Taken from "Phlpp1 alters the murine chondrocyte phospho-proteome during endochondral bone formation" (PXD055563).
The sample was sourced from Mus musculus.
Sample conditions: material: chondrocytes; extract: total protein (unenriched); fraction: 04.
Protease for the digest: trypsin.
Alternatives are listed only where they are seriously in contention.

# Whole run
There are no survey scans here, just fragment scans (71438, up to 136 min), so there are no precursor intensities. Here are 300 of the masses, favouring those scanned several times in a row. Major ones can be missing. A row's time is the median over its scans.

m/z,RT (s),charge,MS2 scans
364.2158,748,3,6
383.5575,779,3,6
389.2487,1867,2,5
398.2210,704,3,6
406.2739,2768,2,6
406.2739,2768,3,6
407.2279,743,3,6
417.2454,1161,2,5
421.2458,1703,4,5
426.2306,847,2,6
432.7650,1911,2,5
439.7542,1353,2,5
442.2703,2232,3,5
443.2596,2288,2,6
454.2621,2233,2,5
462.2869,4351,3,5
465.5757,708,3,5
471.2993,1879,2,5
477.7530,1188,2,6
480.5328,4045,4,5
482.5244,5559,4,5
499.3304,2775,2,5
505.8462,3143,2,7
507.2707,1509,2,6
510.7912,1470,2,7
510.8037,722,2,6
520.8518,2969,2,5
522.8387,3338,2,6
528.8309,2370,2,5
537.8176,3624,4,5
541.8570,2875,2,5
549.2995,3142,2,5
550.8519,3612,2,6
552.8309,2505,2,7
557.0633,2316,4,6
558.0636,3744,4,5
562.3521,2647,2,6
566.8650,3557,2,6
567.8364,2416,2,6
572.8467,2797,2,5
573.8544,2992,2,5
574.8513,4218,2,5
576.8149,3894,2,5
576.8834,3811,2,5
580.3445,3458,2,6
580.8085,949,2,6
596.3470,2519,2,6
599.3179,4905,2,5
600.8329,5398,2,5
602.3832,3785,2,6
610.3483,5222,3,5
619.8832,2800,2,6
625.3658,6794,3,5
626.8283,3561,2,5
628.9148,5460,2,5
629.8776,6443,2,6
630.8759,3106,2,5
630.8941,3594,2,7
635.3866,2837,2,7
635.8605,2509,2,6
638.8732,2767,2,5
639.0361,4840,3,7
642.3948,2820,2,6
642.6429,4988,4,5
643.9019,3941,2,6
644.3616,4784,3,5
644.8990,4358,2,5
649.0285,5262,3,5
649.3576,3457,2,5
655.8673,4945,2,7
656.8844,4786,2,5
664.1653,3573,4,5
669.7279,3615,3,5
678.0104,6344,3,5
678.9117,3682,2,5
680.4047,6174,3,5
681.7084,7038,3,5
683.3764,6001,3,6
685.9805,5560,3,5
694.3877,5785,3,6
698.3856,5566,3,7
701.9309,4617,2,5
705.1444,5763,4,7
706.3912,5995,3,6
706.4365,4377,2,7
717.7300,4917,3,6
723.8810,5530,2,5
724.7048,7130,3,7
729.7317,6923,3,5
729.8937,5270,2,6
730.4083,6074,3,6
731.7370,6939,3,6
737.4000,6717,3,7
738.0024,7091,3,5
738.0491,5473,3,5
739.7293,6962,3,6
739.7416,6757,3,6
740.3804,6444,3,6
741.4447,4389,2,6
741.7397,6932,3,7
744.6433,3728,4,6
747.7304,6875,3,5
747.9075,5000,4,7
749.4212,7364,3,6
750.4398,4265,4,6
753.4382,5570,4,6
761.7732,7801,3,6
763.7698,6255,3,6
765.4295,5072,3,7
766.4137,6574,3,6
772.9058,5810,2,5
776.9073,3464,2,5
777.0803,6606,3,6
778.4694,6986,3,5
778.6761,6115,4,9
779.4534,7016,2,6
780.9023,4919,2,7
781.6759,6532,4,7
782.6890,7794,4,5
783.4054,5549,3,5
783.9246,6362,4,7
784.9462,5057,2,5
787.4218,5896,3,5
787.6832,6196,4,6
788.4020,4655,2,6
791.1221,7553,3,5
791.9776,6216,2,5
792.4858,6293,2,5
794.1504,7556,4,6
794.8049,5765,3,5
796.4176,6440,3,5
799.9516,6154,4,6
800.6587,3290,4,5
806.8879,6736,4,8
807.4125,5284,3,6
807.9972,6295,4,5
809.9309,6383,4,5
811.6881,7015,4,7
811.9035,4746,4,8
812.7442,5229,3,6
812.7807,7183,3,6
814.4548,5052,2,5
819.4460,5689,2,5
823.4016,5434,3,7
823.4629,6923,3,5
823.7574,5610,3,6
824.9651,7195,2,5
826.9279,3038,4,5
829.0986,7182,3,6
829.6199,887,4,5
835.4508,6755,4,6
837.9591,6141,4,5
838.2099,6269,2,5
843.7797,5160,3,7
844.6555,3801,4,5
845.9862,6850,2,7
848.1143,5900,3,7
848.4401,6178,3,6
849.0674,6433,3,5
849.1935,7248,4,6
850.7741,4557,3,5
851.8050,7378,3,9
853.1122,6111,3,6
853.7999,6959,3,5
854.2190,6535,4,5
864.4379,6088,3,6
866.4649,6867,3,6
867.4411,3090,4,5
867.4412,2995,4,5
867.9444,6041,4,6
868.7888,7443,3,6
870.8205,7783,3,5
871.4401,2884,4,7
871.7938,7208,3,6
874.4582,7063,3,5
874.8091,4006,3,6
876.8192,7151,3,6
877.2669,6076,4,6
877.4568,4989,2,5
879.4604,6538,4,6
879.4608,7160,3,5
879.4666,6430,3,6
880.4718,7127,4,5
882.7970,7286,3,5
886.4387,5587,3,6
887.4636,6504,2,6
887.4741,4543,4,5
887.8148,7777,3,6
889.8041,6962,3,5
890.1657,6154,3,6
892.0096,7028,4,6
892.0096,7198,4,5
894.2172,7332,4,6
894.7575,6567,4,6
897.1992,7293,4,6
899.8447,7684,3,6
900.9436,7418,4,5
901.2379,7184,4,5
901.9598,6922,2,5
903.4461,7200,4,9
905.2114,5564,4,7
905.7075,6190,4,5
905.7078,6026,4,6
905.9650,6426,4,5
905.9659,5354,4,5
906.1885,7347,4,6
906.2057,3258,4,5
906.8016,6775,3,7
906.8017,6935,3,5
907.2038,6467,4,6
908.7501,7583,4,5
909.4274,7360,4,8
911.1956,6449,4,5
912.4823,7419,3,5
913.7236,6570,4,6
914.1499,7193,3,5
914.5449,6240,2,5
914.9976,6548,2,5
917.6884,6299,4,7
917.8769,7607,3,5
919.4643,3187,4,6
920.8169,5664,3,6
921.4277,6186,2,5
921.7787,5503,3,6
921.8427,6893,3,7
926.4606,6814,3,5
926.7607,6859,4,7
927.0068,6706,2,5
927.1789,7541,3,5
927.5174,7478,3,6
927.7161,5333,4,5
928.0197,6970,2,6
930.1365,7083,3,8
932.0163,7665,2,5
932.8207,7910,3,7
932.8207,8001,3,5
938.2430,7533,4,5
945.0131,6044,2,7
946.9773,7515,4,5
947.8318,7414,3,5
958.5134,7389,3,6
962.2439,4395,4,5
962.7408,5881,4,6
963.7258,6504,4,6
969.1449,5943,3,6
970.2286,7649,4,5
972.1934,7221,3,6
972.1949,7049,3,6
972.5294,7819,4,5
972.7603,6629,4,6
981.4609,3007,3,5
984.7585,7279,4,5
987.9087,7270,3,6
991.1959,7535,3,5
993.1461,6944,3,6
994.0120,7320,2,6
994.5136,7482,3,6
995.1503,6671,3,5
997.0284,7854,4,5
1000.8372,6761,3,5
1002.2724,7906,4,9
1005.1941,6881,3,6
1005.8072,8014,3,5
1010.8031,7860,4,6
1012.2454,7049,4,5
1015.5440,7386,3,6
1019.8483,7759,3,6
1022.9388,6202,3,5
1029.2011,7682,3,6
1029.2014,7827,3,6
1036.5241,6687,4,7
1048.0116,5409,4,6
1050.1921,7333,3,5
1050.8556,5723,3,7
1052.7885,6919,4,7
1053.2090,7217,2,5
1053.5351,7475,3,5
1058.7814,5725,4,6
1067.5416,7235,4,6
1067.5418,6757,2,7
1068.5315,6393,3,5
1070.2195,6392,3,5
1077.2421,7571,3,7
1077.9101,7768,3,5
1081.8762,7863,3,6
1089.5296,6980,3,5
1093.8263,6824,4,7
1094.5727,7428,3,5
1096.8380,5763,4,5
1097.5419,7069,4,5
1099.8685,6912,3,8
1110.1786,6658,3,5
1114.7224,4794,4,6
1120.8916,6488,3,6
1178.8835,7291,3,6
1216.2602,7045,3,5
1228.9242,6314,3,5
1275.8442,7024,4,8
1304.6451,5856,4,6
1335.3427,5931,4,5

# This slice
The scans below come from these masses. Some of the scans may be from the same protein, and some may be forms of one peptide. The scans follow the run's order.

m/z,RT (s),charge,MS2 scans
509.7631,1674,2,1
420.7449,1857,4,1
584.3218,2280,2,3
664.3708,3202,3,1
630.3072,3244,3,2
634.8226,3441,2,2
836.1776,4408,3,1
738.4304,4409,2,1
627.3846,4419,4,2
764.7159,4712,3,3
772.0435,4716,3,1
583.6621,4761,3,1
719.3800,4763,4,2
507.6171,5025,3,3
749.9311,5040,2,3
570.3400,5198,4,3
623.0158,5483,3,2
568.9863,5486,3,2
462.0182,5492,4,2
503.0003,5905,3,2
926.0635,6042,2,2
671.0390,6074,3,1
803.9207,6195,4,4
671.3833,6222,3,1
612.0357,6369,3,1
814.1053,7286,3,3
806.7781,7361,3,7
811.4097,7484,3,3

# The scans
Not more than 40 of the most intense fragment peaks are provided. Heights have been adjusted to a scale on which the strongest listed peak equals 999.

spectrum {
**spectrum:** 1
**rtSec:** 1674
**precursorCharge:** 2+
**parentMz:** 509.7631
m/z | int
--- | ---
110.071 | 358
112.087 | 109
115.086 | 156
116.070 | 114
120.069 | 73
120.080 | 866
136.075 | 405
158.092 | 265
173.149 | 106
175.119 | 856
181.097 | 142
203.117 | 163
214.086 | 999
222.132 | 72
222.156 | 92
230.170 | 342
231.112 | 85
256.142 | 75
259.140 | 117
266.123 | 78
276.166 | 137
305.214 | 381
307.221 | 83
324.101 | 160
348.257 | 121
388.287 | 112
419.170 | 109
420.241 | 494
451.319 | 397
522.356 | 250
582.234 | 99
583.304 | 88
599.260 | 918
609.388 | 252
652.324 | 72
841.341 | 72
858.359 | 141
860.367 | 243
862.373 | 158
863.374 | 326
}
Assignment: none found

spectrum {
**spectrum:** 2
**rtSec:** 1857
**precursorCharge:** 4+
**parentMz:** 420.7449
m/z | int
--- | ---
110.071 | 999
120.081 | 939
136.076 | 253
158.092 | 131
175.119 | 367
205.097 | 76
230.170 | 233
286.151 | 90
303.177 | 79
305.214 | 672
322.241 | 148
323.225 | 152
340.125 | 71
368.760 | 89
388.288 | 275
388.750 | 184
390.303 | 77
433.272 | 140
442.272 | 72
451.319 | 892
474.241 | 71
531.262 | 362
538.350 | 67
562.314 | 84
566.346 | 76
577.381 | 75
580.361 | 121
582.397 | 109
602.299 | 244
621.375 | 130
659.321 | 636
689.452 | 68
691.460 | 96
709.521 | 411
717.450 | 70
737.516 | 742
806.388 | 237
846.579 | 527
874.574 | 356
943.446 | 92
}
Assignment: (tmtpro)-K(tmtpro)HFGAGGNQR
Probability correct: 99%
Alternatives: none in contention
Protein: Vacuolar protein sorting-associated protein 35 (Vps35, Q9EQH3)
Peaks accounted for: 110.071 = imm H, 120.081 = imm F, 158.092 = y1-NH3, 175.119 = y1, 205.097 = int FG, 286.151 = y2-NH3, 303.177 = y2, 305.214 = whole tag, 474.241 = y4, 531.262 = y5, 566.346 = b5-H2O++, 602.299 = y6, 659.321 = y7, 709.521 = a1, 737.516 = b1, 806.388 = y8, 846.579 = a2, 874.574 = b2, 943.446 = y9

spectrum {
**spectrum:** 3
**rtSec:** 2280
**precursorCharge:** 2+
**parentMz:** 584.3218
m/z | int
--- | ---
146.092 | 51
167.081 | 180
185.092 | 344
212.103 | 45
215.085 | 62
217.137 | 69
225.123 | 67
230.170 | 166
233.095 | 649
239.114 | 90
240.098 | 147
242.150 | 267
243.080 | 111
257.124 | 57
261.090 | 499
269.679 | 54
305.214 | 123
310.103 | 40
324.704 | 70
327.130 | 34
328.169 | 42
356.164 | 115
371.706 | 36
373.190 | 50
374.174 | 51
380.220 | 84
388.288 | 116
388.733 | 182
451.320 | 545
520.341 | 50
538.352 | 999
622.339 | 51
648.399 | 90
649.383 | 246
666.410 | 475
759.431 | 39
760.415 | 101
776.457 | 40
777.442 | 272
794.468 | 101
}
Assignment: EMLQQSK(tmtpro)
Probability correct: 99%
Alternatives: none in contention
Protein: Heat shock protein HSP 90-beta (Hsp90ab1, P11499) (or a close relative)
Peaks accounted for: 233.095 = a2, 242.150 = int LQ, 243.080 = b2-H2O, 257.124 = int QQ, 261.090 = b2, 305.214 = whole tag, 356.164 = b3-H2O, 373.190 = int MLQ, 374.174 = b3, 388.733 = y4-H2O++, 451.320 = y1, 520.341 = y2-H2O, 538.352 = y2, 648.399 = y3-H2O, 649.383 = y3-NH3, 666.410 = y3, 776.457 = y4-H2O, 777.442 = y4-NH3, 794.468 = y4

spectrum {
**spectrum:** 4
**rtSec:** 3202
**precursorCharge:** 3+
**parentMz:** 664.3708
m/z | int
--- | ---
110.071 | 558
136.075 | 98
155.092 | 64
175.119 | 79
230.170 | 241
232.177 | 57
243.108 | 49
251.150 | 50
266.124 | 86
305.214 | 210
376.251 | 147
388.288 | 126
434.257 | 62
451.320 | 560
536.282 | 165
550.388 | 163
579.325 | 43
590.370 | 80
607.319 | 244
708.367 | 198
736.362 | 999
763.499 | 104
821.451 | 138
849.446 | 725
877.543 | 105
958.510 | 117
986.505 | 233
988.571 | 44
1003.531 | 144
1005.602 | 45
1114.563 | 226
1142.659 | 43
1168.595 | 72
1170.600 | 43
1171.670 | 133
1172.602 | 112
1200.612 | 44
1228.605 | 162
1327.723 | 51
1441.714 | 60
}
Assignment: (tmtpro)-AC(cam)AELHQNVNVK(tmtpro)
Probability correct: 99%
Alternatives: none in contention
Protein: Vacuolar protein sorting-associated protein 35 (Vps35, Q9EQH3)
Peaks accounted for: 110.071 = imm H, 243.108 = int QN, 251.150 = int LH, 266.124 = int HQ, 305.214 = whole tag, 376.251 = b1, 451.320 = y1, 536.282 = b2, 550.388 = y2, 579.325 = a3, 607.319 = b3, 708.367 = a4, 736.362 = b4, 763.499 = y4, 821.451 = a5, 849.446 = b5, 877.543 = y5, 958.510 = a6, 986.505 = b6, 988.571 = y6-NH3, 1005.602 = y6, 1114.563 = b7, 1142.659 = y7, 1200.612 = a8, 1228.605 = b8, 1441.714 = b10

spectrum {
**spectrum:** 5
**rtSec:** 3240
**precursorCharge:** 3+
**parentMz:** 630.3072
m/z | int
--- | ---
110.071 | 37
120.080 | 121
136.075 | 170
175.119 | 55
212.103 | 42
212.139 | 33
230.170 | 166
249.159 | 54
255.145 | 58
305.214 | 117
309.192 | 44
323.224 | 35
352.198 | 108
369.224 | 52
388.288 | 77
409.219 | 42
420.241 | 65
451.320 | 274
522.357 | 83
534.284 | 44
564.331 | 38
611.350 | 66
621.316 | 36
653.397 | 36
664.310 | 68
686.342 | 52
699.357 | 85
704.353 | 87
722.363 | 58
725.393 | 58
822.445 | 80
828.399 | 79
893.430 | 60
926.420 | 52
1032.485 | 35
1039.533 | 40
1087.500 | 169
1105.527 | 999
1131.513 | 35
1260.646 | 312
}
Assignment: (tmtpro)-DNSTM(ox)GYM(ox)MAK(tmtpro)
Probability correct: 95%
Alternatives: none in contention
Protein: Heat shock protein HSP 90-beta (Hsp90ab1, P11499)
Peaks accounted for: 136.075 = imm Y, 305.214 = whole tag, 420.241 = b1, 451.320 = y1, 522.357 = y2, 534.284 = b2, 621.316 = b3, 653.397 = y3, 704.353 = b4-H2O, 722.363 = b4, 926.420 = b6

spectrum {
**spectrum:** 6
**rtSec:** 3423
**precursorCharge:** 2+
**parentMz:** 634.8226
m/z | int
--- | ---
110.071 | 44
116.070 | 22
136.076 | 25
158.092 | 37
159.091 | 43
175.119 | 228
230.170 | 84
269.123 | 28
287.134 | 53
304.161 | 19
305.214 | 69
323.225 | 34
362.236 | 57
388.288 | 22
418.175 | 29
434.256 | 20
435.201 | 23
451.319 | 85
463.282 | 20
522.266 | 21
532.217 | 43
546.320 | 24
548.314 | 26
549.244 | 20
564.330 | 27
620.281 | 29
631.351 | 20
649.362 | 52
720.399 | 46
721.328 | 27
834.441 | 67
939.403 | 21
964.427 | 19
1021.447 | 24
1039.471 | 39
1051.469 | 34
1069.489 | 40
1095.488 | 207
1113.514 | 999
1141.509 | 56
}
Assignment: (tmtpro)-GWTANMER
Probability correct: 99%
Alternatives: none in contention
Protein: Heat shock protein HSP 90-beta (Hsp90ab1, P11499) (or a close relative)
Peaks accounted for: 158.092 = y1-NH3, 159.091 = imm W, 175.119 = y1, 287.134 = y2-NH3, 304.161 = y2, 305.214 = whole tag, 362.236 = b1, 418.175 = y3-NH3, 435.201 = y3, 532.217 = y4-NH3, 548.314 = b2, 549.244 = y4, 620.281 = y5, 631.351 = b3-H2O, 649.362 = b3, 720.399 = b4, 721.328 = y6, 834.441 = b5

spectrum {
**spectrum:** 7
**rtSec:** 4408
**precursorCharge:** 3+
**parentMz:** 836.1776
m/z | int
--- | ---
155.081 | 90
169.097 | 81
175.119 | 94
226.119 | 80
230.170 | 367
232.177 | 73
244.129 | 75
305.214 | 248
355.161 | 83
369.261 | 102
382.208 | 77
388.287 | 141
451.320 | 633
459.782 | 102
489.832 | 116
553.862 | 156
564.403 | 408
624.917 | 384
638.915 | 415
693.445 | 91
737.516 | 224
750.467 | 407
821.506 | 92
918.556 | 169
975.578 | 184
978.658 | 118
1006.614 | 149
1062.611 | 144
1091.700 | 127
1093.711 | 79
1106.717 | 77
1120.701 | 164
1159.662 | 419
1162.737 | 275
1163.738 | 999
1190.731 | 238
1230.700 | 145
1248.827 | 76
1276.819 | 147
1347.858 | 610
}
Assignment: (tmtpro)-K(tmtpro)LQQGIAPSGPAGELK(tmtpro)
Probability correct: 99%
Alternatives: none in contention
Protein: Nucleobindin-2 (Nucb2, P81117)
Peaks accounted for: 155.081 = int GP, 169.097 = int AP, 226.119 = int GPA, 305.214 = whole tag, 355.161 = int PAGE, 369.261 = b1++, 451.320 = y1, 459.782 = y6++, 489.832 = b3++, 553.862 = b4++, 564.403 = y2, 638.915 = b6++, 693.445 = y3, 737.516 = b1, 750.467 = y4, 821.506 = y5, 918.556 = y6, 975.578 = y7, 978.658 = b3, 1062.611 = y8, 1106.717 = b4, 1159.662 = y9, 1163.738 = b5, 1230.700 = y10, 1248.827 = a6, 1276.819 = b6, 1347.858 = b7

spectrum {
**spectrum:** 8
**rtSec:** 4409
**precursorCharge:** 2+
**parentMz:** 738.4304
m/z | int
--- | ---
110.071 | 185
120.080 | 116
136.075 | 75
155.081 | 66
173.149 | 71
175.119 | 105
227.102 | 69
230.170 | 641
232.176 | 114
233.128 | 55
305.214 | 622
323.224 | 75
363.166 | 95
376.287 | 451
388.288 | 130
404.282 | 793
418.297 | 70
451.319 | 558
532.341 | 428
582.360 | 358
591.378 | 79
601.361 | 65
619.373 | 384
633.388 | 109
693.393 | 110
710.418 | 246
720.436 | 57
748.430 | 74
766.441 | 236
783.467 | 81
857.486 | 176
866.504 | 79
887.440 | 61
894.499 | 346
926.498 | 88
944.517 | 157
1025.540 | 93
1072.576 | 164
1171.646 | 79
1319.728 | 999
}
Assignment: (tmtpro)-VQSFQMK(tmtpro)
Probability correct: 99%
Alternatives: none in contention
Protein: Vacuolar protein sorting-associated protein 35 (Vps35, Q9EQH3)
Peaks accounted for: 120.080 = imm F, 305.214 = whole tag, 363.166 = int QSF, 376.287 = a1, 404.282 = b1, 451.319 = y1, 532.341 = b2, 582.360 = y2, 591.378 = a3, 601.361 = b3-H2O, 619.373 = b3, 693.393 = y3-NH3, 710.418 = y3, 748.430 = b4-H2O, 766.441 = b4, 857.486 = y4, 866.504 = a5, 894.499 = b5, 944.517 = y5, 1025.540 = b6, 1072.576 = y6

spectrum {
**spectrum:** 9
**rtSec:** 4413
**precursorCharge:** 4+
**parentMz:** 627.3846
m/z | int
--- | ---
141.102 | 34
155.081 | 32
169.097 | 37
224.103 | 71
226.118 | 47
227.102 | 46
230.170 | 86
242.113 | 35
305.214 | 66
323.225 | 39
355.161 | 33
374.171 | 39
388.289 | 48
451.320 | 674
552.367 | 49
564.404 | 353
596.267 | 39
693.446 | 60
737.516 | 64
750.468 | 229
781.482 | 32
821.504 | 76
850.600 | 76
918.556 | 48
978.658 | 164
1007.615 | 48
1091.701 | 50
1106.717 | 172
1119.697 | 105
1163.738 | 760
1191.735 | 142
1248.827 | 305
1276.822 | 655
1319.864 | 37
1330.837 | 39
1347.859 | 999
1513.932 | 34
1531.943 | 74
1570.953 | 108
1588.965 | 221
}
The same neutral mass as scan 7, at another charge and at about the same time. Shared peaks include scan 7's b6, b7, y1, y2, y3, y4, y5 and y6.
Assignment: (tmtpro)-K(tmtpro)LQQGIAPSGPAGELK(tmtpro)
Probability correct: 99%
Alternatives: none in contention
Protein: Nucleobindin-2 (Nucb2, P81117)
Peaks accounted for: 141.102 = int AP-CO, 155.081 = int GP, 169.097 = int AP, 224.103 = int PSG-H2O, 226.118 = int GPA, 242.113 = int PSG, 305.214 = whole tag, 355.161 = int PAGE, 451.320 = y1, 564.404 = y2, 693.446 = y3, 737.516 = b1, 750.468 = y4, 821.504 = y5, 850.600 = b2, 918.556 = y6, 978.658 = b3, 1106.717 = b4, 1163.738 = b5, 1248.827 = a6, 1276.822 = b6, 1319.864 = a7, 1330.837 = b7-NH3, 1347.859 = b7, 1513.932 = b9-H2O, 1531.943 = b9, 1570.953 = b10-H2O, 1588.965 = b10

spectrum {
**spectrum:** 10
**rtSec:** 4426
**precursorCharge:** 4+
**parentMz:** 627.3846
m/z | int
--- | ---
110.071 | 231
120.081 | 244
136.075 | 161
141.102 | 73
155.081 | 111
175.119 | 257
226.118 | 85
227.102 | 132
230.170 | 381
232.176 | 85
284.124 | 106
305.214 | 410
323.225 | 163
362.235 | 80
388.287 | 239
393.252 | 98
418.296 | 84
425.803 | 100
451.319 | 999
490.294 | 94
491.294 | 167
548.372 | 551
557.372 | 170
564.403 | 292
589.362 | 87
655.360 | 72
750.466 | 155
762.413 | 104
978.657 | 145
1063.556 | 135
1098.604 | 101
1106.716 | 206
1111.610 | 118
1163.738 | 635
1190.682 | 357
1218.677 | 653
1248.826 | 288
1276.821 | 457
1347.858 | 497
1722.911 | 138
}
The same precursor as scan 9 and at about the same time. The peaks in common include scan 9's b3, b4, b5, b6, b7, y1, y2 and y4.
Assignment: (tmtpro)-K(tmtpro)LQQGIAPSGPAGELK(tmtpro)
Probability correct: 98%
Alternatives: none in contention
Protein: Nucleobindin-2 (Nucb2, P81117)
Peaks accounted for: 226.118 = int GPA, 305.214 = whole tag, 425.803 = b2++, 451.319 = y1, 564.403 = y2, 750.466 = y4, 978.657 = b3, 1106.716 = b4, 1163.738 = b5, 1248.826 = a6, 1276.821 = b6, 1347.858 = b7

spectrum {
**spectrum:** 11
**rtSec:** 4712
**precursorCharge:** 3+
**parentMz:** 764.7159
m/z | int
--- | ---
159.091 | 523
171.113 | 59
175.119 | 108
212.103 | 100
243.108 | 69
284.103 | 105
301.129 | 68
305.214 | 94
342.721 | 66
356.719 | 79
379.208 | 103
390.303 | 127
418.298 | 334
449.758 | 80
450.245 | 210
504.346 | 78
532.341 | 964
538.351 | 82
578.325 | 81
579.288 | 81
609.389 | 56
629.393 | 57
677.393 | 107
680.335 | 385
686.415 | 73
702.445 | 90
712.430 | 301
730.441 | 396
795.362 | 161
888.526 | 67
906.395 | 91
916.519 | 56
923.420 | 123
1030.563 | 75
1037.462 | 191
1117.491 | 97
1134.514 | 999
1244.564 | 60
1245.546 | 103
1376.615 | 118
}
Assignment: (tmtpro)-LNPTWNQPNQDTEAGFR
Probability correct: 99%
Alternatives: none in contention
Protein: MYG1 exonuclease (Myg1, Q9JK81)
Peaks accounted for: 159.091 = imm W, 175.119 = y1, 212.103 = int NP, 243.108 = int NQ, 301.129 = int WN, 305.214 = whole tag, 379.208 = y3, 390.303 = a1, 418.298 = b1, 450.245 = y4, 504.346 = a2, 532.341 = b2, 579.288 = y5, 629.393 = b3, 680.335 = y6, 702.445 = a4, 712.430 = b4-H2O, 730.441 = b4, 795.362 = y7, 888.526 = a5, 906.395 = y8-NH3, 916.519 = b5, 923.420 = y8, 1030.563 = b6, 1037.462 = y9, 1117.491 = y10-NH3, 1134.514 = y10, 1244.564 = y11-H2O, 1245.546 = y11-NH3, 1376.615 = y12

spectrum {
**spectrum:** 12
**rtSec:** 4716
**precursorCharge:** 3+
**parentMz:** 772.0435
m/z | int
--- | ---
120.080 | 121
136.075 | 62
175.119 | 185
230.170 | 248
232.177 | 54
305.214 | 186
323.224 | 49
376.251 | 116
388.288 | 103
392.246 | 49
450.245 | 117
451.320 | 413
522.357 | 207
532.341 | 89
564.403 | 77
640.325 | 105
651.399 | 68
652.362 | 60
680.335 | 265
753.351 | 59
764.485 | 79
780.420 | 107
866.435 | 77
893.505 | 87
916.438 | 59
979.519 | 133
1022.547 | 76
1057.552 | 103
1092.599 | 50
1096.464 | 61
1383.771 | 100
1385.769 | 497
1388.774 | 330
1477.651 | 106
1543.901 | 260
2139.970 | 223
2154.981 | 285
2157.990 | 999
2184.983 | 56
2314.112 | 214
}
Assignment: (tmtpro)-LNPTWNQPNQDTEAGFR with a sodium ion in place of a proton (+21.982 Da) (unlocalised)
Probability correct: 40%
Alternatives: none in contention
Protein: MYG1 exonuclease (Myg1, Q9JK81), if the peptide is right
Peaks accounted for: 120.080 = imm F, 175.119 = y1, 305.214 = whole tag, 450.245 = y4, 532.341 = b2, 680.335 = y6, 2314.112 = parent

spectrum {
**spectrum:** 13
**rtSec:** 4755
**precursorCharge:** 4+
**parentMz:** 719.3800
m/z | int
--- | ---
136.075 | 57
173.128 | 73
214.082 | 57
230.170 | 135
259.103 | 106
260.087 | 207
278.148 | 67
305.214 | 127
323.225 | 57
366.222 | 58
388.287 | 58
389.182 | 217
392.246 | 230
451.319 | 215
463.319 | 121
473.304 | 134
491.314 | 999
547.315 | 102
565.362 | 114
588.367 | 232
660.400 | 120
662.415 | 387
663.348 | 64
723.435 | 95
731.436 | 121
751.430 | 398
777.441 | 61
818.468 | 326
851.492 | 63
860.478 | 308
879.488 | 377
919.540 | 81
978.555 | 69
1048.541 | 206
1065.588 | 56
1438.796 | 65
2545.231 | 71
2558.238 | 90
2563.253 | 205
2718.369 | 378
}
Assignment: (tmtpro)-IREDLPNLESSEETEQINK(tmtpro) with a sodium ion in place of a proton (+21.982 Da) (unlocalised)
Probability correct: 40%
Alternatives: none in contention
Protein: Vacuolar protein sorting-associated protein 35 (Vps35, Q9EQH3), if the peptide is right
Peaks accounted for: 305.214 = whole tag, 451.319 = y1, 565.362 = y2, 818.468 = b4

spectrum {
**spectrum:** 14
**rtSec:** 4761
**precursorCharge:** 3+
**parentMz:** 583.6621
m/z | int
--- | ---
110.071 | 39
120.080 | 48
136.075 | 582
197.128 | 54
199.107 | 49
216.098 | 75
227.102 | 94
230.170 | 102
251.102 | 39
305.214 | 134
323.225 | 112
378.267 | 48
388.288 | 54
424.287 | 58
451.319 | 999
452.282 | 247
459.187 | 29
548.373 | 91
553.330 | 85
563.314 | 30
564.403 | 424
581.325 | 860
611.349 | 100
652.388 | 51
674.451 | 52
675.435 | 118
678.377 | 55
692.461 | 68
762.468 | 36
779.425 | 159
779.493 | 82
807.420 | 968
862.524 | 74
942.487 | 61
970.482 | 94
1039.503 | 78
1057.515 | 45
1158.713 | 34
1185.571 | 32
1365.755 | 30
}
Assignment: (tmtpro)-FEPEYSQIK(tmtpro)
Probability correct: 99%
Alternatives: none in contention
Protein: La-related protein 1 (Larp1, Q6ZQ58)
Peaks accounted for: 120.080 = imm F, 136.075 = imm Y, 199.107 = int EP-CO, 216.098 = int SQ, 227.102 = int EP, 251.102 = int YS, 305.214 = whole tag, 424.287 = a1, 451.319 = y1, 452.282 = b1, 553.330 = a2, 563.314 = b2-H2O, 564.403 = y2, 581.325 = b2, 674.451 = y3-H2O, 675.435 = y3-NH3, 678.377 = b3, 692.461 = y3, 762.468 = y4-NH3, 779.425 = a4, 779.493 = y4, 807.420 = b4, 942.487 = a5, 970.482 = b5, 1039.503 = b6-H2O, 1057.515 = b6, 1185.571 = b7

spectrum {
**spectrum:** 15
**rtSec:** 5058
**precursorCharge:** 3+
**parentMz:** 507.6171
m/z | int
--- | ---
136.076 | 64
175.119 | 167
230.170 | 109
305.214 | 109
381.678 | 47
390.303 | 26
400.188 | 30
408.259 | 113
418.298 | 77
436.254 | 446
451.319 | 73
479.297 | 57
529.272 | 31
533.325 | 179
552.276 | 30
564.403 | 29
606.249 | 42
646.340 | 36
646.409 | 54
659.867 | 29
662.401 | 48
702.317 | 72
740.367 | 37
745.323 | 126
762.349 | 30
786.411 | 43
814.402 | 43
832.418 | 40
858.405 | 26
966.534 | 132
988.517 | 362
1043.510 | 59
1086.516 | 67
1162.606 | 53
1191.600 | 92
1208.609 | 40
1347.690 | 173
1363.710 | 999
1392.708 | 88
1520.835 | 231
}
Assignment: (tmtpro)-IDIIPNPQER + a sodium ion in place of a proton (+21.982 Da) (site open)
Probability correct: 90%
Alternatives: none in contention
Protein: Heat shock protein HSP 90-beta (Hsp90ab1, P11499)
Peaks accounted for: 175.119 = y1, 305.214 = whole tag, 381.678 = y6++, 390.303 = a1, 418.298 = b1, 533.325 = b2, 552.276 = y9++, 646.409 = b3, 745.323 = y6-NH3, 762.349 = y6, 858.405 = y7-NH3, 988.517 = y8, 1086.516 = y9-NH3, 1520.835 = parent

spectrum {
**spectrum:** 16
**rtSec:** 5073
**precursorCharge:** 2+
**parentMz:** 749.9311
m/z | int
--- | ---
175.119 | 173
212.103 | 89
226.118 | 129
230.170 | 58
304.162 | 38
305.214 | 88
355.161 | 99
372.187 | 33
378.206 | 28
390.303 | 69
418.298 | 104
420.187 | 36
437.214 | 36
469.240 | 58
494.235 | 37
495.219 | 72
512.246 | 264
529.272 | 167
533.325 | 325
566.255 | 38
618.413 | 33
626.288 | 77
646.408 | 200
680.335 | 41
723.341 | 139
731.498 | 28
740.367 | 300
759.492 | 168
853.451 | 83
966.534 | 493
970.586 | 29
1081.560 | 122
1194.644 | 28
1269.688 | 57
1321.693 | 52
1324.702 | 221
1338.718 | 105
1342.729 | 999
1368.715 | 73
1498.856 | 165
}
Relative to scan 15, the neutral mass is about 21.98 Da lighter. The peaks in common include scan 15's b1, b2, b3 and y1. Moved by the same mass: that scan's y6 to 740.367, y8 to 966.534.
Assignment: (tmtpro)-IDIIPNPQER
Probability correct: 99%
Alternatives: none in contention
Protein: Heat shock protein HSP 90-beta (Hsp90ab1, P11499)
Peaks accounted for: 175.119 = y1, 212.103 = int PN, 226.118 = int PQ, 304.162 = y2, 305.214 = whole tag, 355.161 = int PQE, 390.303 = a1, 418.298 = b1, 437.214 = int PNPQ, 512.246 = y4-NH3, 529.272 = y4, 533.325 = b2, 566.255 = int PNPQE, 618.413 = a3, 626.288 = y5-NH3, 646.408 = b3, 723.341 = y6-NH3, 731.498 = a4, 740.367 = y6, 759.492 = b4, 853.451 = y7, 966.534 = y8, 970.586 = b6, 1081.560 = y9, 1498.856 = parent

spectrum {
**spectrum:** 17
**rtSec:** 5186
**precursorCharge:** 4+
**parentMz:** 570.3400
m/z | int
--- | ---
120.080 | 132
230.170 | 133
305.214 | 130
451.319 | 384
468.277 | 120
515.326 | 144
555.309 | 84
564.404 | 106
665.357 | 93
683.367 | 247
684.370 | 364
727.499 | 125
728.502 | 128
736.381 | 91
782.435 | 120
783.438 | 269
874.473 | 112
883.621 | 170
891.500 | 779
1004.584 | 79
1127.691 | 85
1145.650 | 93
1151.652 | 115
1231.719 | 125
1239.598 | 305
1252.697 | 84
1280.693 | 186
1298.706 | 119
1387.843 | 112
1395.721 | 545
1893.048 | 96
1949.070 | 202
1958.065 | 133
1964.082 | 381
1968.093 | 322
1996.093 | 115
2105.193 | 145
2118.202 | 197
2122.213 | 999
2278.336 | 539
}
Assignment: (tmtpro)-RAPFDLFEN(deam)K(tmtpro)K(tmtpro)
Probability correct: 99%
Alternatives: none in contention
Protein: Heat shock protein HSP 90-beta (Hsp90ab1, P11499)
Peaks accounted for: 120.080 = imm F, 305.214 = whole tag, 451.319 = y1, 515.326 = b2-NH3, 874.473 = b5-NH3, 883.621 = y2, 891.500 = b5, 1004.584 = b6, 1127.691 = y4, 1151.652 = b7, 1252.697 = a8, 1280.693 = b8, 1387.843 = y6, 1395.721 = b9, 2278.336 = parent

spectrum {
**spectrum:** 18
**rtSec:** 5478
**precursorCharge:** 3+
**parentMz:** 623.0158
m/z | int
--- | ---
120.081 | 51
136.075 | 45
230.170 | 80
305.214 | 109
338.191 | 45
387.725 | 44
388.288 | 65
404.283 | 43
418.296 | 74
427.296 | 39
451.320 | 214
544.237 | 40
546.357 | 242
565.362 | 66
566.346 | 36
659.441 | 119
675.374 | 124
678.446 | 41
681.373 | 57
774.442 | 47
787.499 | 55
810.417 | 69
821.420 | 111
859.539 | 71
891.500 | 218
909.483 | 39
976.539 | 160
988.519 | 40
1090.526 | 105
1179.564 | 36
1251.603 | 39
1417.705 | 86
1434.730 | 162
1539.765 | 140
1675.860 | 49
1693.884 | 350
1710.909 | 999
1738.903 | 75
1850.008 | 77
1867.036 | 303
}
Assignment: (tmtpro)-RAPFDLFENK(tmtpro) plus a sodium ion in place of a proton (+21.982 Da), site not determined
Probability correct: 40%
Alternatives: none in contention
Protein: Heat shock protein HSP 90-beta (Hsp90ab1, P11499), if the peptide is right
Peaks accounted for: 120.081 = imm F, 305.214 = whole tag, 451.320 = y1, 565.362 = y2, 891.500 = b5, 976.539 = y5, 1867.036 = parent

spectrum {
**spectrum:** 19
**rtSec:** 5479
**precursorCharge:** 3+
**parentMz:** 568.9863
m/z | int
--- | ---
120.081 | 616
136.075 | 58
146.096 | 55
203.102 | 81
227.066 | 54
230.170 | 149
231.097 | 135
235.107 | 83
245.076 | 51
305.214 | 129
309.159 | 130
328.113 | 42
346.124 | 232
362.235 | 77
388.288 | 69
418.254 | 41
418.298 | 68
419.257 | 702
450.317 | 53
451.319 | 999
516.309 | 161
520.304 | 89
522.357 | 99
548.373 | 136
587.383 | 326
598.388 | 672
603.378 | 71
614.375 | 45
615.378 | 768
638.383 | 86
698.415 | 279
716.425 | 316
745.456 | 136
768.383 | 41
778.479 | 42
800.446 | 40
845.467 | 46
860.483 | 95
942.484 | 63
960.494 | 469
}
Assignment: (tmtpro)-GGPVTEDFFK(tmtpro)
Probability correct: 99%
Alternatives: none in contention
Protein: Conserved oligomeric Golgi complex subunit 6 (Cog6, Q8R3I3)
Peaks accounted for: 120.081 = imm F, 203.102 = int TE-CO, 227.066 = int ED-H2O, 231.097 = int TE, 245.076 = int ED, 305.214 = whole tag, 328.113 = int TED-H2O, 346.124 = int TED, 362.235 = b1, 419.257 = b2, 451.319 = y1, 516.309 = b3, 587.383 = a4, 598.388 = y2, 615.378 = b4, 698.415 = b5-H2O, 716.425 = b5, 745.456 = y3, 845.467 = b6, 860.483 = y4, 942.484 = b7-H2O, 960.494 = b7

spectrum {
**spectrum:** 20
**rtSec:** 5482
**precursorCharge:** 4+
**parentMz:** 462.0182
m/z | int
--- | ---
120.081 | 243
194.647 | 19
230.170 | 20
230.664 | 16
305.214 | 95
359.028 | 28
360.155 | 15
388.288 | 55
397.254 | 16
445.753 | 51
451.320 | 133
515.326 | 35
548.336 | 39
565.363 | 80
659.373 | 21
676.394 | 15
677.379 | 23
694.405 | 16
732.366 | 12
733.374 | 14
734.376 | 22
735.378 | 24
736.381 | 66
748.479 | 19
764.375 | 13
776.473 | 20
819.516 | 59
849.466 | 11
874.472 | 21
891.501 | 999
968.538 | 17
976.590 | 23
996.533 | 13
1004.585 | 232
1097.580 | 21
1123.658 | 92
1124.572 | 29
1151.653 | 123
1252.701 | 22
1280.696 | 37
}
Relative to scan 17, the neutral mass is about 433.29 Da lighter. The peaks in common include that scan's b5, b6, b7, b8 and y1. Moved by the same mass: scan 17's y4 to 694.405 (y3 here).
Assignment: (tmtpro)-RAPFDLFENK(tmtpro)
Probability correct: 99%
Alternatives: none in contention
Protein: Heat shock protein HSP 90-beta (Hsp90ab1, P11499)
Peaks accounted for: 120.081 = imm F, 305.214 = whole tag, 360.155 = int PFD, 451.320 = y1, 515.326 = b2-NH3, 548.336 = y2-NH3, 565.363 = y2, 676.394 = y3-H2O, 677.379 = y3-NH3, 694.405 = y3, 748.479 = a4, 776.473 = b4, 874.472 = b5-NH3, 891.501 = b5, 976.590 = a6, 1004.585 = b6, 1123.658 = a7, 1151.653 = b7, 1252.701 = a8, 1280.696 = b8

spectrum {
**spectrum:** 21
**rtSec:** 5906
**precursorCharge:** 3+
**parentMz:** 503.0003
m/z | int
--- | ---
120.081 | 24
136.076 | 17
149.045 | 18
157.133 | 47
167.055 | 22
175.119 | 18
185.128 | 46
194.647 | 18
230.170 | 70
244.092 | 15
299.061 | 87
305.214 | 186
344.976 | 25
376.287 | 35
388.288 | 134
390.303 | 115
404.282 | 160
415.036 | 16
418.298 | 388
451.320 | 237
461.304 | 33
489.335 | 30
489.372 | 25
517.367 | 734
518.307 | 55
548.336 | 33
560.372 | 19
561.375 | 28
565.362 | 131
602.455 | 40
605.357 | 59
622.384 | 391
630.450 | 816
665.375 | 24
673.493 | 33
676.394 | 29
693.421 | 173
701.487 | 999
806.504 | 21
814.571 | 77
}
Assignment: (tmtpro)-IVIALAGNK(tmtpro)
Probability correct: 99%
Alternatives: none in contention
Protein: Ras-related protein Rab-5B (Rab5b, P61021) (or a close relative)
Peaks accounted for: 157.133 = int IA-CO, 185.128 = int IA, 305.214 = whole tag, 390.303 = a1, 418.298 = b1, 451.320 = y1, 489.372 = a2, 517.367 = b2, 548.336 = y2-NH3, 565.362 = y2, 602.455 = a3, 605.357 = y3-NH3, 622.384 = y3, 630.450 = b3, 673.493 = a4, 676.394 = y4-NH3, 693.421 = y4, 701.487 = b4, 806.504 = y5, 814.571 = b5

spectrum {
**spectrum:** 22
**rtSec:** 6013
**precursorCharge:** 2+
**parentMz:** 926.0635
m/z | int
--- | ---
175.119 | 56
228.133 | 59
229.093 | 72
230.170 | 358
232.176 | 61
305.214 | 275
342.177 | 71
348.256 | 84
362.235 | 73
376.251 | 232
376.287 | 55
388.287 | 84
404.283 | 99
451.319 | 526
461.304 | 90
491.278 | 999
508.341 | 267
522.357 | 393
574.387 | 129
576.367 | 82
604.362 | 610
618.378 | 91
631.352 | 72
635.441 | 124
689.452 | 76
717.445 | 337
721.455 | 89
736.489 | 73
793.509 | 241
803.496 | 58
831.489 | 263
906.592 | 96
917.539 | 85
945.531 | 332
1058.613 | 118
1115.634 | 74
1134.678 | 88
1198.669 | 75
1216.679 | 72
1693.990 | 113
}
Assignment: (tmtpro)-ADLINNLGTIAK(tmtpro)
Probability correct: 99%
Alternatives: none in contention
Protein: Heat shock protein HSP 90-beta (Hsp90ab1, P11499) (or a close relative)
Peaks accounted for: 228.133 = int IN, 229.093 = int NN, 305.214 = whole tag, 342.177 = int INN, 348.256 = a1, 376.251 = b1, 451.319 = y1, 491.278 = b2, 522.357 = y2, 576.367 = a3, 604.362 = b3, 635.441 = y3, 689.452 = a4, 717.445 = b4, 736.489 = y4, 793.509 = y5, 803.496 = a5, 831.489 = b5, 906.592 = y6, 917.539 = a6, 945.531 = b6, 1058.613 = b7, 1115.634 = b8, 1134.678 = y8, 1198.669 = b9-H2O, 1216.679 = b9

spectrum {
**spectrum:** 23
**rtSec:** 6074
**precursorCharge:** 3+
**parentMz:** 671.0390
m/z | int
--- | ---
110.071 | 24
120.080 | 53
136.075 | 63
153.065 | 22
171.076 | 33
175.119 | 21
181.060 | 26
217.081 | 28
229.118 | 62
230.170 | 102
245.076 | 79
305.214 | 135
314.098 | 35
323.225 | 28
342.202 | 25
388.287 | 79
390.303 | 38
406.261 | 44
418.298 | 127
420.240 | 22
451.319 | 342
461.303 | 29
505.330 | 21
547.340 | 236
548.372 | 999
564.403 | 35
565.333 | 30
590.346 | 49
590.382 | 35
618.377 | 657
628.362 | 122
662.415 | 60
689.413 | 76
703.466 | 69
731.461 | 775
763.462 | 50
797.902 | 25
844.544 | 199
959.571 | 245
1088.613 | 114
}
Assignment: (tmtpro)-LEALLDEC(cam)TNPK(tmtpro)
Probability correct: 99%
Alternatives: none in contention
Protein: Divergent protein kinase domain 2A (Dipk2a, Q3USZ8)
Peaks accounted for: 217.081 = int DE-CO, 229.118 = int LD, 245.076 = int DE, 305.214 = whole tag, 342.202 = int LLD, 390.303 = a1, 418.298 = b1, 451.319 = y1, 547.340 = b2, 548.372 = y2, 590.382 = a3, 618.377 = b3, 662.415 = y3, 703.466 = a4, 731.461 = b4, 763.462 = y4, 844.544 = b5, 959.571 = b6, 1088.613 = b7

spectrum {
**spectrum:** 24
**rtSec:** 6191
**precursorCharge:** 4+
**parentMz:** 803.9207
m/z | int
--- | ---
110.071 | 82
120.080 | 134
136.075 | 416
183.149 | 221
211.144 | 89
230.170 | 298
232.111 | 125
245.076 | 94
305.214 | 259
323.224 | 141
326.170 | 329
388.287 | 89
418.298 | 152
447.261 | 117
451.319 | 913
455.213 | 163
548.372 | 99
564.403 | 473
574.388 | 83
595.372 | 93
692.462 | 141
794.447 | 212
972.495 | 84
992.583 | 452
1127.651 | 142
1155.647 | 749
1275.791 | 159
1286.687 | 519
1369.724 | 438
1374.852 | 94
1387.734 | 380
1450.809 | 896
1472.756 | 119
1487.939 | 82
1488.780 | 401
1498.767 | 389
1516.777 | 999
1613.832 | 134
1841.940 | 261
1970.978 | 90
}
Assignment: (tmtpro)-RGFEVVYMTEPIDEYC(cam)VQQLK(tmtpro)
Probability correct: 99%
Alternatives: none in contention
Protein: Heat shock protein HSP 90-beta (Hsp90ab1, P11499)
Peaks accounted for: 120.080 = imm F, 136.075 = imm Y, 183.149 = int PI-CO, 211.144 = int PI, 245.076 = int DE, 305.214 = whole tag, 326.170 = int PID, 447.261 = b5++, 451.319 = y1, 455.213 = int EPID, 564.403 = y2, 692.462 = y3, 794.447 = b4, 992.583 = b6, 1127.651 = a7, 1155.647 = b7, 1286.687 = b8, 1369.724 = b9-H2O, 1387.734 = b9, 1488.780 = a10, 1498.767 = b10-H2O, 1516.777 = b10, 1613.832 = b11, 1841.940 = b13, 1970.978 = b14

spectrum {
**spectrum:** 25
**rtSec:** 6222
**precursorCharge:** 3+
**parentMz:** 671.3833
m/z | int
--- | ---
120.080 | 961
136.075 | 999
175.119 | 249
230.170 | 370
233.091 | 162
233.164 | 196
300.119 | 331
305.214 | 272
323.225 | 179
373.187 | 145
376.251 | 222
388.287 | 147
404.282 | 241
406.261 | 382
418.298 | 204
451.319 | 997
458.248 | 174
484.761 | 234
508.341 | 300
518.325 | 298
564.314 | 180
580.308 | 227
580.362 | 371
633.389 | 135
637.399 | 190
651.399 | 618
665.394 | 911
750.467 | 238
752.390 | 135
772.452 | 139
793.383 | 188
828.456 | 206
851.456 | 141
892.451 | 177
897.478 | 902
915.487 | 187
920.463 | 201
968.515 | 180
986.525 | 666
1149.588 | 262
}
Assignment: (tmtpro)-GVGFYSAYLVAEK(tmtpro)
Probability correct: 98%
Alternatives: none in contention
Protein: Heat shock protein HSP 90-beta (Hsp90ab1, P11499) (or a close relative)
Peaks accounted for: 120.080 = imm F, 136.075 = imm Y, 305.214 = whole tag, 451.319 = y1, 518.325 = b3, 580.362 = y2, 633.389 = y3-H2O, 637.399 = a4, 651.399 = y3, 665.394 = b4, 750.467 = y4, 828.456 = b5, 897.478 = b6-H2O, 915.487 = b6, 968.515 = b7-H2O, 986.525 = b7, 1149.588 = b8

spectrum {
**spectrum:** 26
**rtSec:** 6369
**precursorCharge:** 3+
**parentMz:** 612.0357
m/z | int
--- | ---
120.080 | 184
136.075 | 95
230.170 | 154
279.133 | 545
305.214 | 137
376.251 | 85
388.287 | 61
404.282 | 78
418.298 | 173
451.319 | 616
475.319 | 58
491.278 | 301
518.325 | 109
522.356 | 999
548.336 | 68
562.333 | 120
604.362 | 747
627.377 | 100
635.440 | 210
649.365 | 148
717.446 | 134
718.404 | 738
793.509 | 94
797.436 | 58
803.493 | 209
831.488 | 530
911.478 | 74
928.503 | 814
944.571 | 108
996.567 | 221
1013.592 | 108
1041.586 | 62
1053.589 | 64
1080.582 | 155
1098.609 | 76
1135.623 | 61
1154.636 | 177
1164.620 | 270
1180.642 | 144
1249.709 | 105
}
Compared with scan 22, the neutral mass is about 17.03 Da lighter. The peaks in common include scan 22's b2, b3, b4, b5, y1, y2, y3 and y5. Moved by the same mass: that scan's b6 to 928.503, b7 to 1041.586, b8 to 1098.609.
Assignment: (tmtpro)-ADLINN(-nh3)LGTIAK(tmtpro)
Probability correct: 75%
Alternatives: none in contention
Protein: Heat shock protein HSP 90-beta (Hsp90ab1, P11499) (or a close relative), if the peptide is right
Peaks accounted for: 305.214 = whole tag, 376.251 = b1, 451.319 = y1, 491.278 = b2, 522.356 = y2, 604.362 = b3, 635.440 = y3, 717.446 = b4, 793.509 = y5, 803.493 = a5, 831.488 = b5, 911.478 = b6-NH3, 928.503 = b6, 1013.592 = a7, 1041.586 = b7, 1098.609 = b8

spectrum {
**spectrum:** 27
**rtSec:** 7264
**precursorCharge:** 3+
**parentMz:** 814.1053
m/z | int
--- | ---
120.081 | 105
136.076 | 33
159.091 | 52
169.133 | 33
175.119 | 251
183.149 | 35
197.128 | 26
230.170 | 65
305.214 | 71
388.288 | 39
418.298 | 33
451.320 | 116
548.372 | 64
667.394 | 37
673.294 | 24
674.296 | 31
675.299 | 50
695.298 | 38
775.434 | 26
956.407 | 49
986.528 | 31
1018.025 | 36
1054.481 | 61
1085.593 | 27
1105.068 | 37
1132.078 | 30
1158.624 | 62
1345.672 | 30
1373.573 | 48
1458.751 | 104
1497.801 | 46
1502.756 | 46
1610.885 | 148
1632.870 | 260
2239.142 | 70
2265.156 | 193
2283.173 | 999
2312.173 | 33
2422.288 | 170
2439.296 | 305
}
Assignment: (tmtpro)-TSTVDLPIESQLLWQLDR and a sodium ion in place of a proton (+21.982 Da), position not fixed by the fragments
Probability correct: 40%
Alternatives: none in contention
Protein: Heat shock 70 kDa protein 4 (Hspa4, Q571M2), if the peptide is right
Peaks accounted for: 159.091 = imm W, 175.119 = y1, 305.214 = whole tag, 1018.025 = y17++, 1158.624 = y9

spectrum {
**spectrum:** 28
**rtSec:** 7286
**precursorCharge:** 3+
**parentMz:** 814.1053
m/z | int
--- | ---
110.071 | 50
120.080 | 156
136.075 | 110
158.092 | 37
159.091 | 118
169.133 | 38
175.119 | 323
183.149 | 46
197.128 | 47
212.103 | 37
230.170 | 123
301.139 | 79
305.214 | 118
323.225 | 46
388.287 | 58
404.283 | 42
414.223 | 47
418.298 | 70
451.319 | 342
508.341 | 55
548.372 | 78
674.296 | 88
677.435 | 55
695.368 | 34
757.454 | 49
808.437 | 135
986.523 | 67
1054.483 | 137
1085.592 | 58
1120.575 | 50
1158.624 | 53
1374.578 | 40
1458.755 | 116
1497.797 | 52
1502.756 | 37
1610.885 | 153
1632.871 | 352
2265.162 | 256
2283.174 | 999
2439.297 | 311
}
Assignment: (tmtpro)-TSTVDLPIESQLLWQLDR with a sodium ion in place of a proton (+21.982 Da); the site is not settled
Probability correct: 40%
Alternatives: none in contention
Protein: Heat shock 70 kDa protein 4 (Hspa4, Q571M2), if the peptide is right
Peaks accounted for: 158.092 = y1-NH3, 159.091 = imm W, 175.119 = y1, 305.214 = whole tag, 808.437 = b5, 1158.624 = y9, 1502.756 = y12-NH3, 1632.871 = y13

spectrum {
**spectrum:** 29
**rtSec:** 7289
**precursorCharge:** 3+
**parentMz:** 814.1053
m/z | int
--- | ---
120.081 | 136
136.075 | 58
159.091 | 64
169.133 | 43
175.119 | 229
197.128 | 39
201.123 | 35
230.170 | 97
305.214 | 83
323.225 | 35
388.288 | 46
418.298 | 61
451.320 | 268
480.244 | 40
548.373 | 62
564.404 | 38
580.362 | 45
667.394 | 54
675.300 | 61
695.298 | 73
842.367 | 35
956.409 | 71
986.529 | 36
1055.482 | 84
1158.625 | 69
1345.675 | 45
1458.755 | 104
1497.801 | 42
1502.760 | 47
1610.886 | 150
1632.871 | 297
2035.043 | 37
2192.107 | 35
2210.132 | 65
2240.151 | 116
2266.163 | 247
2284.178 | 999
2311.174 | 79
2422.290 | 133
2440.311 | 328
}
Assignment: (tmtpro)-TSTVDLPIESQLLWQLDR, carrying a sodium ion in place of a proton (+21.982 Da) at an undetermined site
Probability correct: 40%
Alternatives: none in contention
Protein: Heat shock 70 kDa protein 4 (Hspa4, Q571M2), if the peptide is right
Peaks accounted for: 159.091 = imm W, 175.119 = y1, 305.214 = whole tag, 1158.625 = y9, 1502.760 = y12-NH3, 1632.871 = y13, 2035.043 = y17, 2440.311 = parent

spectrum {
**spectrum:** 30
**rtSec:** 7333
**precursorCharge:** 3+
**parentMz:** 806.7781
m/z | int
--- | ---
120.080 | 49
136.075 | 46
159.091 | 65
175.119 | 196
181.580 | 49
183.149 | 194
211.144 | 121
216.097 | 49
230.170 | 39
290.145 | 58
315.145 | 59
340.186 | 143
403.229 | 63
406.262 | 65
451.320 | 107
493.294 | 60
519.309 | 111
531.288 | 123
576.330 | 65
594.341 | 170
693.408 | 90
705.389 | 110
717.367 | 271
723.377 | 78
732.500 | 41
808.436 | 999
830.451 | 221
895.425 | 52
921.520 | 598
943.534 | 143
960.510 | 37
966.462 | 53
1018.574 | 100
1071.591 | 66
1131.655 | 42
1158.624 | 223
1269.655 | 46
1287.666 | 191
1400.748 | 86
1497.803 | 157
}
Assignment: (tmtpro)-TSTVDLPIESQLLWQLDR
Probability correct: 99%
Alternatives: none in contention
Protein: Heat shock 70 kDa protein 4 (Hspa4, Q571M2)
Peaks accounted for: 159.091 = imm W, 175.119 = y1, 183.149 = int LP-CO, 211.144 = int LP, 216.097 = int SQ, 290.145 = y2, 315.145 = int WQ, 340.186 = int PIE, 403.229 = y3, 406.262 = b1, 493.294 = b2, 531.288 = y4, 576.330 = b3-H2O, 594.341 = b3, 693.408 = b4, 717.367 = y5, 808.436 = b5, 830.451 = y6, 921.520 = b6, 943.534 = y7, 1018.574 = b7, 1071.591 = y8, 1131.655 = b8, 1158.624 = y9, 1269.655 = y10-H2O, 1287.666 = y10, 1400.748 = y11, 1497.803 = y12

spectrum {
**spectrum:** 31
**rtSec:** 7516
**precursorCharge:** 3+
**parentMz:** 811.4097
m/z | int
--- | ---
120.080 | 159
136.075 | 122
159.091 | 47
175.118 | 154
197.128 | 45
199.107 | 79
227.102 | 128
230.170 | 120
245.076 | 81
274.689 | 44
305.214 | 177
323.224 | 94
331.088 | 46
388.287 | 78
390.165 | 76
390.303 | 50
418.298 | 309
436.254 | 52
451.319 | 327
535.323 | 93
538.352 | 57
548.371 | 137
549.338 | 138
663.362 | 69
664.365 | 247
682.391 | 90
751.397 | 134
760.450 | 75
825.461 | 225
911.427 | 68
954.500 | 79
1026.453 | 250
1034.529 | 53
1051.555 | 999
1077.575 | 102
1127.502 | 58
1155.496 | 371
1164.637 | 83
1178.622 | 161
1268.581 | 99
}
Assignment: (tmtpro)-IMDSC(cam)DELIPEYLNFIR
Probability correct: 99%
Alternatives: none in contention
Protein: Heat shock protein HSP 90-beta (Hsp90ab1, P11499)
Peaks accounted for: 120.080 = imm F, 136.075 = imm Y, 175.118 = y1, 199.107 = int PE-CO, 227.102 = int PE, 245.076 = int DE, 305.214 = whole tag, 390.165 = int PEY, 390.303 = a1, 418.298 = b1, 549.338 = b2, 664.365 = b3, 751.397 = b4, 825.461 = y6, 911.427 = b5, 954.500 = y7, 1026.453 = b6, 1034.529 = y8-NH3, 1051.555 = y8, 1127.502 = a7, 1155.496 = b7, 1164.637 = y9, 1268.581 = b8

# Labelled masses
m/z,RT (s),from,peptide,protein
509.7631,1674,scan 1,unknown,-
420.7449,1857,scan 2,(tmtpro)-K(tmtpro)HFGAGGNQR,Vps35
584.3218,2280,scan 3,EMLQQSK(tmtpro),Hsp90ab1 (or a close relative)
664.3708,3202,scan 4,(tmtpro)-AC(cam)AELHQNVNVK(tmtpro),Vps35
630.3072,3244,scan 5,(tmtpro)-DNSTM(ox)GYM(ox)MAK(tmtpro),Hsp90ab1
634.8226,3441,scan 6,(tmtpro)-GWTANMER,Hsp90ab1 (or a close relative)
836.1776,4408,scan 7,(tmtpro)-K(tmtpro)LQQGIAPSGPAGELK(tmtpro),Nucb2
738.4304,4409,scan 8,(tmtpro)-VQSFQMK(tmtpro),Vps35
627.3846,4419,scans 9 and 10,(tmtpro)-K(tmtpro)LQQGIAPSGPAGELK(tmtpro),Nucb2
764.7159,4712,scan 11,(tmtpro)-LNPTWNQPNQDTEAGFR,Myg1
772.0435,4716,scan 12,(tmtpro)-LNPTWNQPNQDTEAGFR with a sodium ion in place of a proton (+21.982 Da) (unlocalised) (only a guess),"Myg1, if the peptide is right"
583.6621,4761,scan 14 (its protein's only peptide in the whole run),(tmtpro)-FEPEYSQIK(tmtpro),Larp1 (rests on one peptide)
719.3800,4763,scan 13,"(tmtpro)-IREDLPNLESSEETEQINK(tmtpro), carrying a sodium ion in place of a proton (+21.982 Da) at an undetermined site (only a guess)","Vps35, if the peptide is right"
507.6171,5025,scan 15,(tmtpro)-IDIIPNPQER with a sodium ion in place of a proton (+21.982 Da) (unlocalised),Hsp90ab1
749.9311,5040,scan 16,(tmtpro)-IDIIPNPQER,Hsp90ab1
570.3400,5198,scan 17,(tmtpro)-RAPFDLFEN(deam)K(tmtpro)K(tmtpro),Hsp90ab1
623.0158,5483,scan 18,"(tmtpro)-RAPFDLFENK(tmtpro), carrying a sodium ion in place of a proton (+21.982 Da) at an undetermined site (only a guess)","Hsp90ab1, if the peptide is right"
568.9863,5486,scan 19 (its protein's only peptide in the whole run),(tmtpro)-GGPVTEDFFK(tmtpro),Cog6 (rests on one peptide)
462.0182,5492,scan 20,(tmtpro)-RAPFDLFENK(tmtpro),Hsp90ab1
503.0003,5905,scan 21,(tmtpro)-IVIALAGNK(tmtpro),Rab5b (or a close relative)
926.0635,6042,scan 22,(tmtpro)-ADLINNLGTIAK(tmtpro),Hsp90ab1 (or a close relative)
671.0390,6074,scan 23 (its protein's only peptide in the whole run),(tmtpro)-LEALLDEC(cam)TNPK(tmtpro),Dipk2a (rests on one peptide)
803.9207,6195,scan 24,(tmtpro)-RGFEVVYMTEPIDEYC(cam)VQQLK(tmtpro),Hsp90ab1
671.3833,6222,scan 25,(tmtpro)-GVGFYSAYLVAEK(tmtpro),Hsp90ab1 (or a close relative)
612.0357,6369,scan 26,(tmtpro)-ADLINN(-nh3)LGTIAK(tmtpro) (uncertain),"Hsp90ab1 (or a close relative), if the peptide is right"
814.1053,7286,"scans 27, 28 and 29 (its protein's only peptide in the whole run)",(tmtpro)-TSTVDLPIESQLLWQLDR with a sodium ion in place of a proton (+21.982 Da) (unlocalised) (only a guess),"Hspa4, if the peptide is right (rests on one peptide)"
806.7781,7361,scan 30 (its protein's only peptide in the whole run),(tmtpro)-TSTVDLPIESQLLWQLDR,Hspa4 (rests on one peptide)
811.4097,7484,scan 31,(tmtpro)-IMDSC(cam)DELIPEYLNFIR,Hsp90ab1

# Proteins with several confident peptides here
- Scans 2, 4 and 8: 3 peptides of Vacuolar protein sorting-associated protein 35 (Vps35, Q9EQH3). These scans cover residues 25-31, 285-296 and 515-524 of its 796 residues. Scan 13 may belong here too.
- Scans 3, 5, 6, 15, 16, 17, 20, 22, 24, 25 and 31: 10 peptides of Heat shock protein HSP 90-beta (Hsp90ab1, P11499). These scans cover residues 73-82, 96-107, 130-142, 338-348, 362-378, 393-399, 506-526, 597-604 and 613-623 of its 724 residues. 4 of the peptides could also come from a close relative. Scans 18 and 26 may belong here too.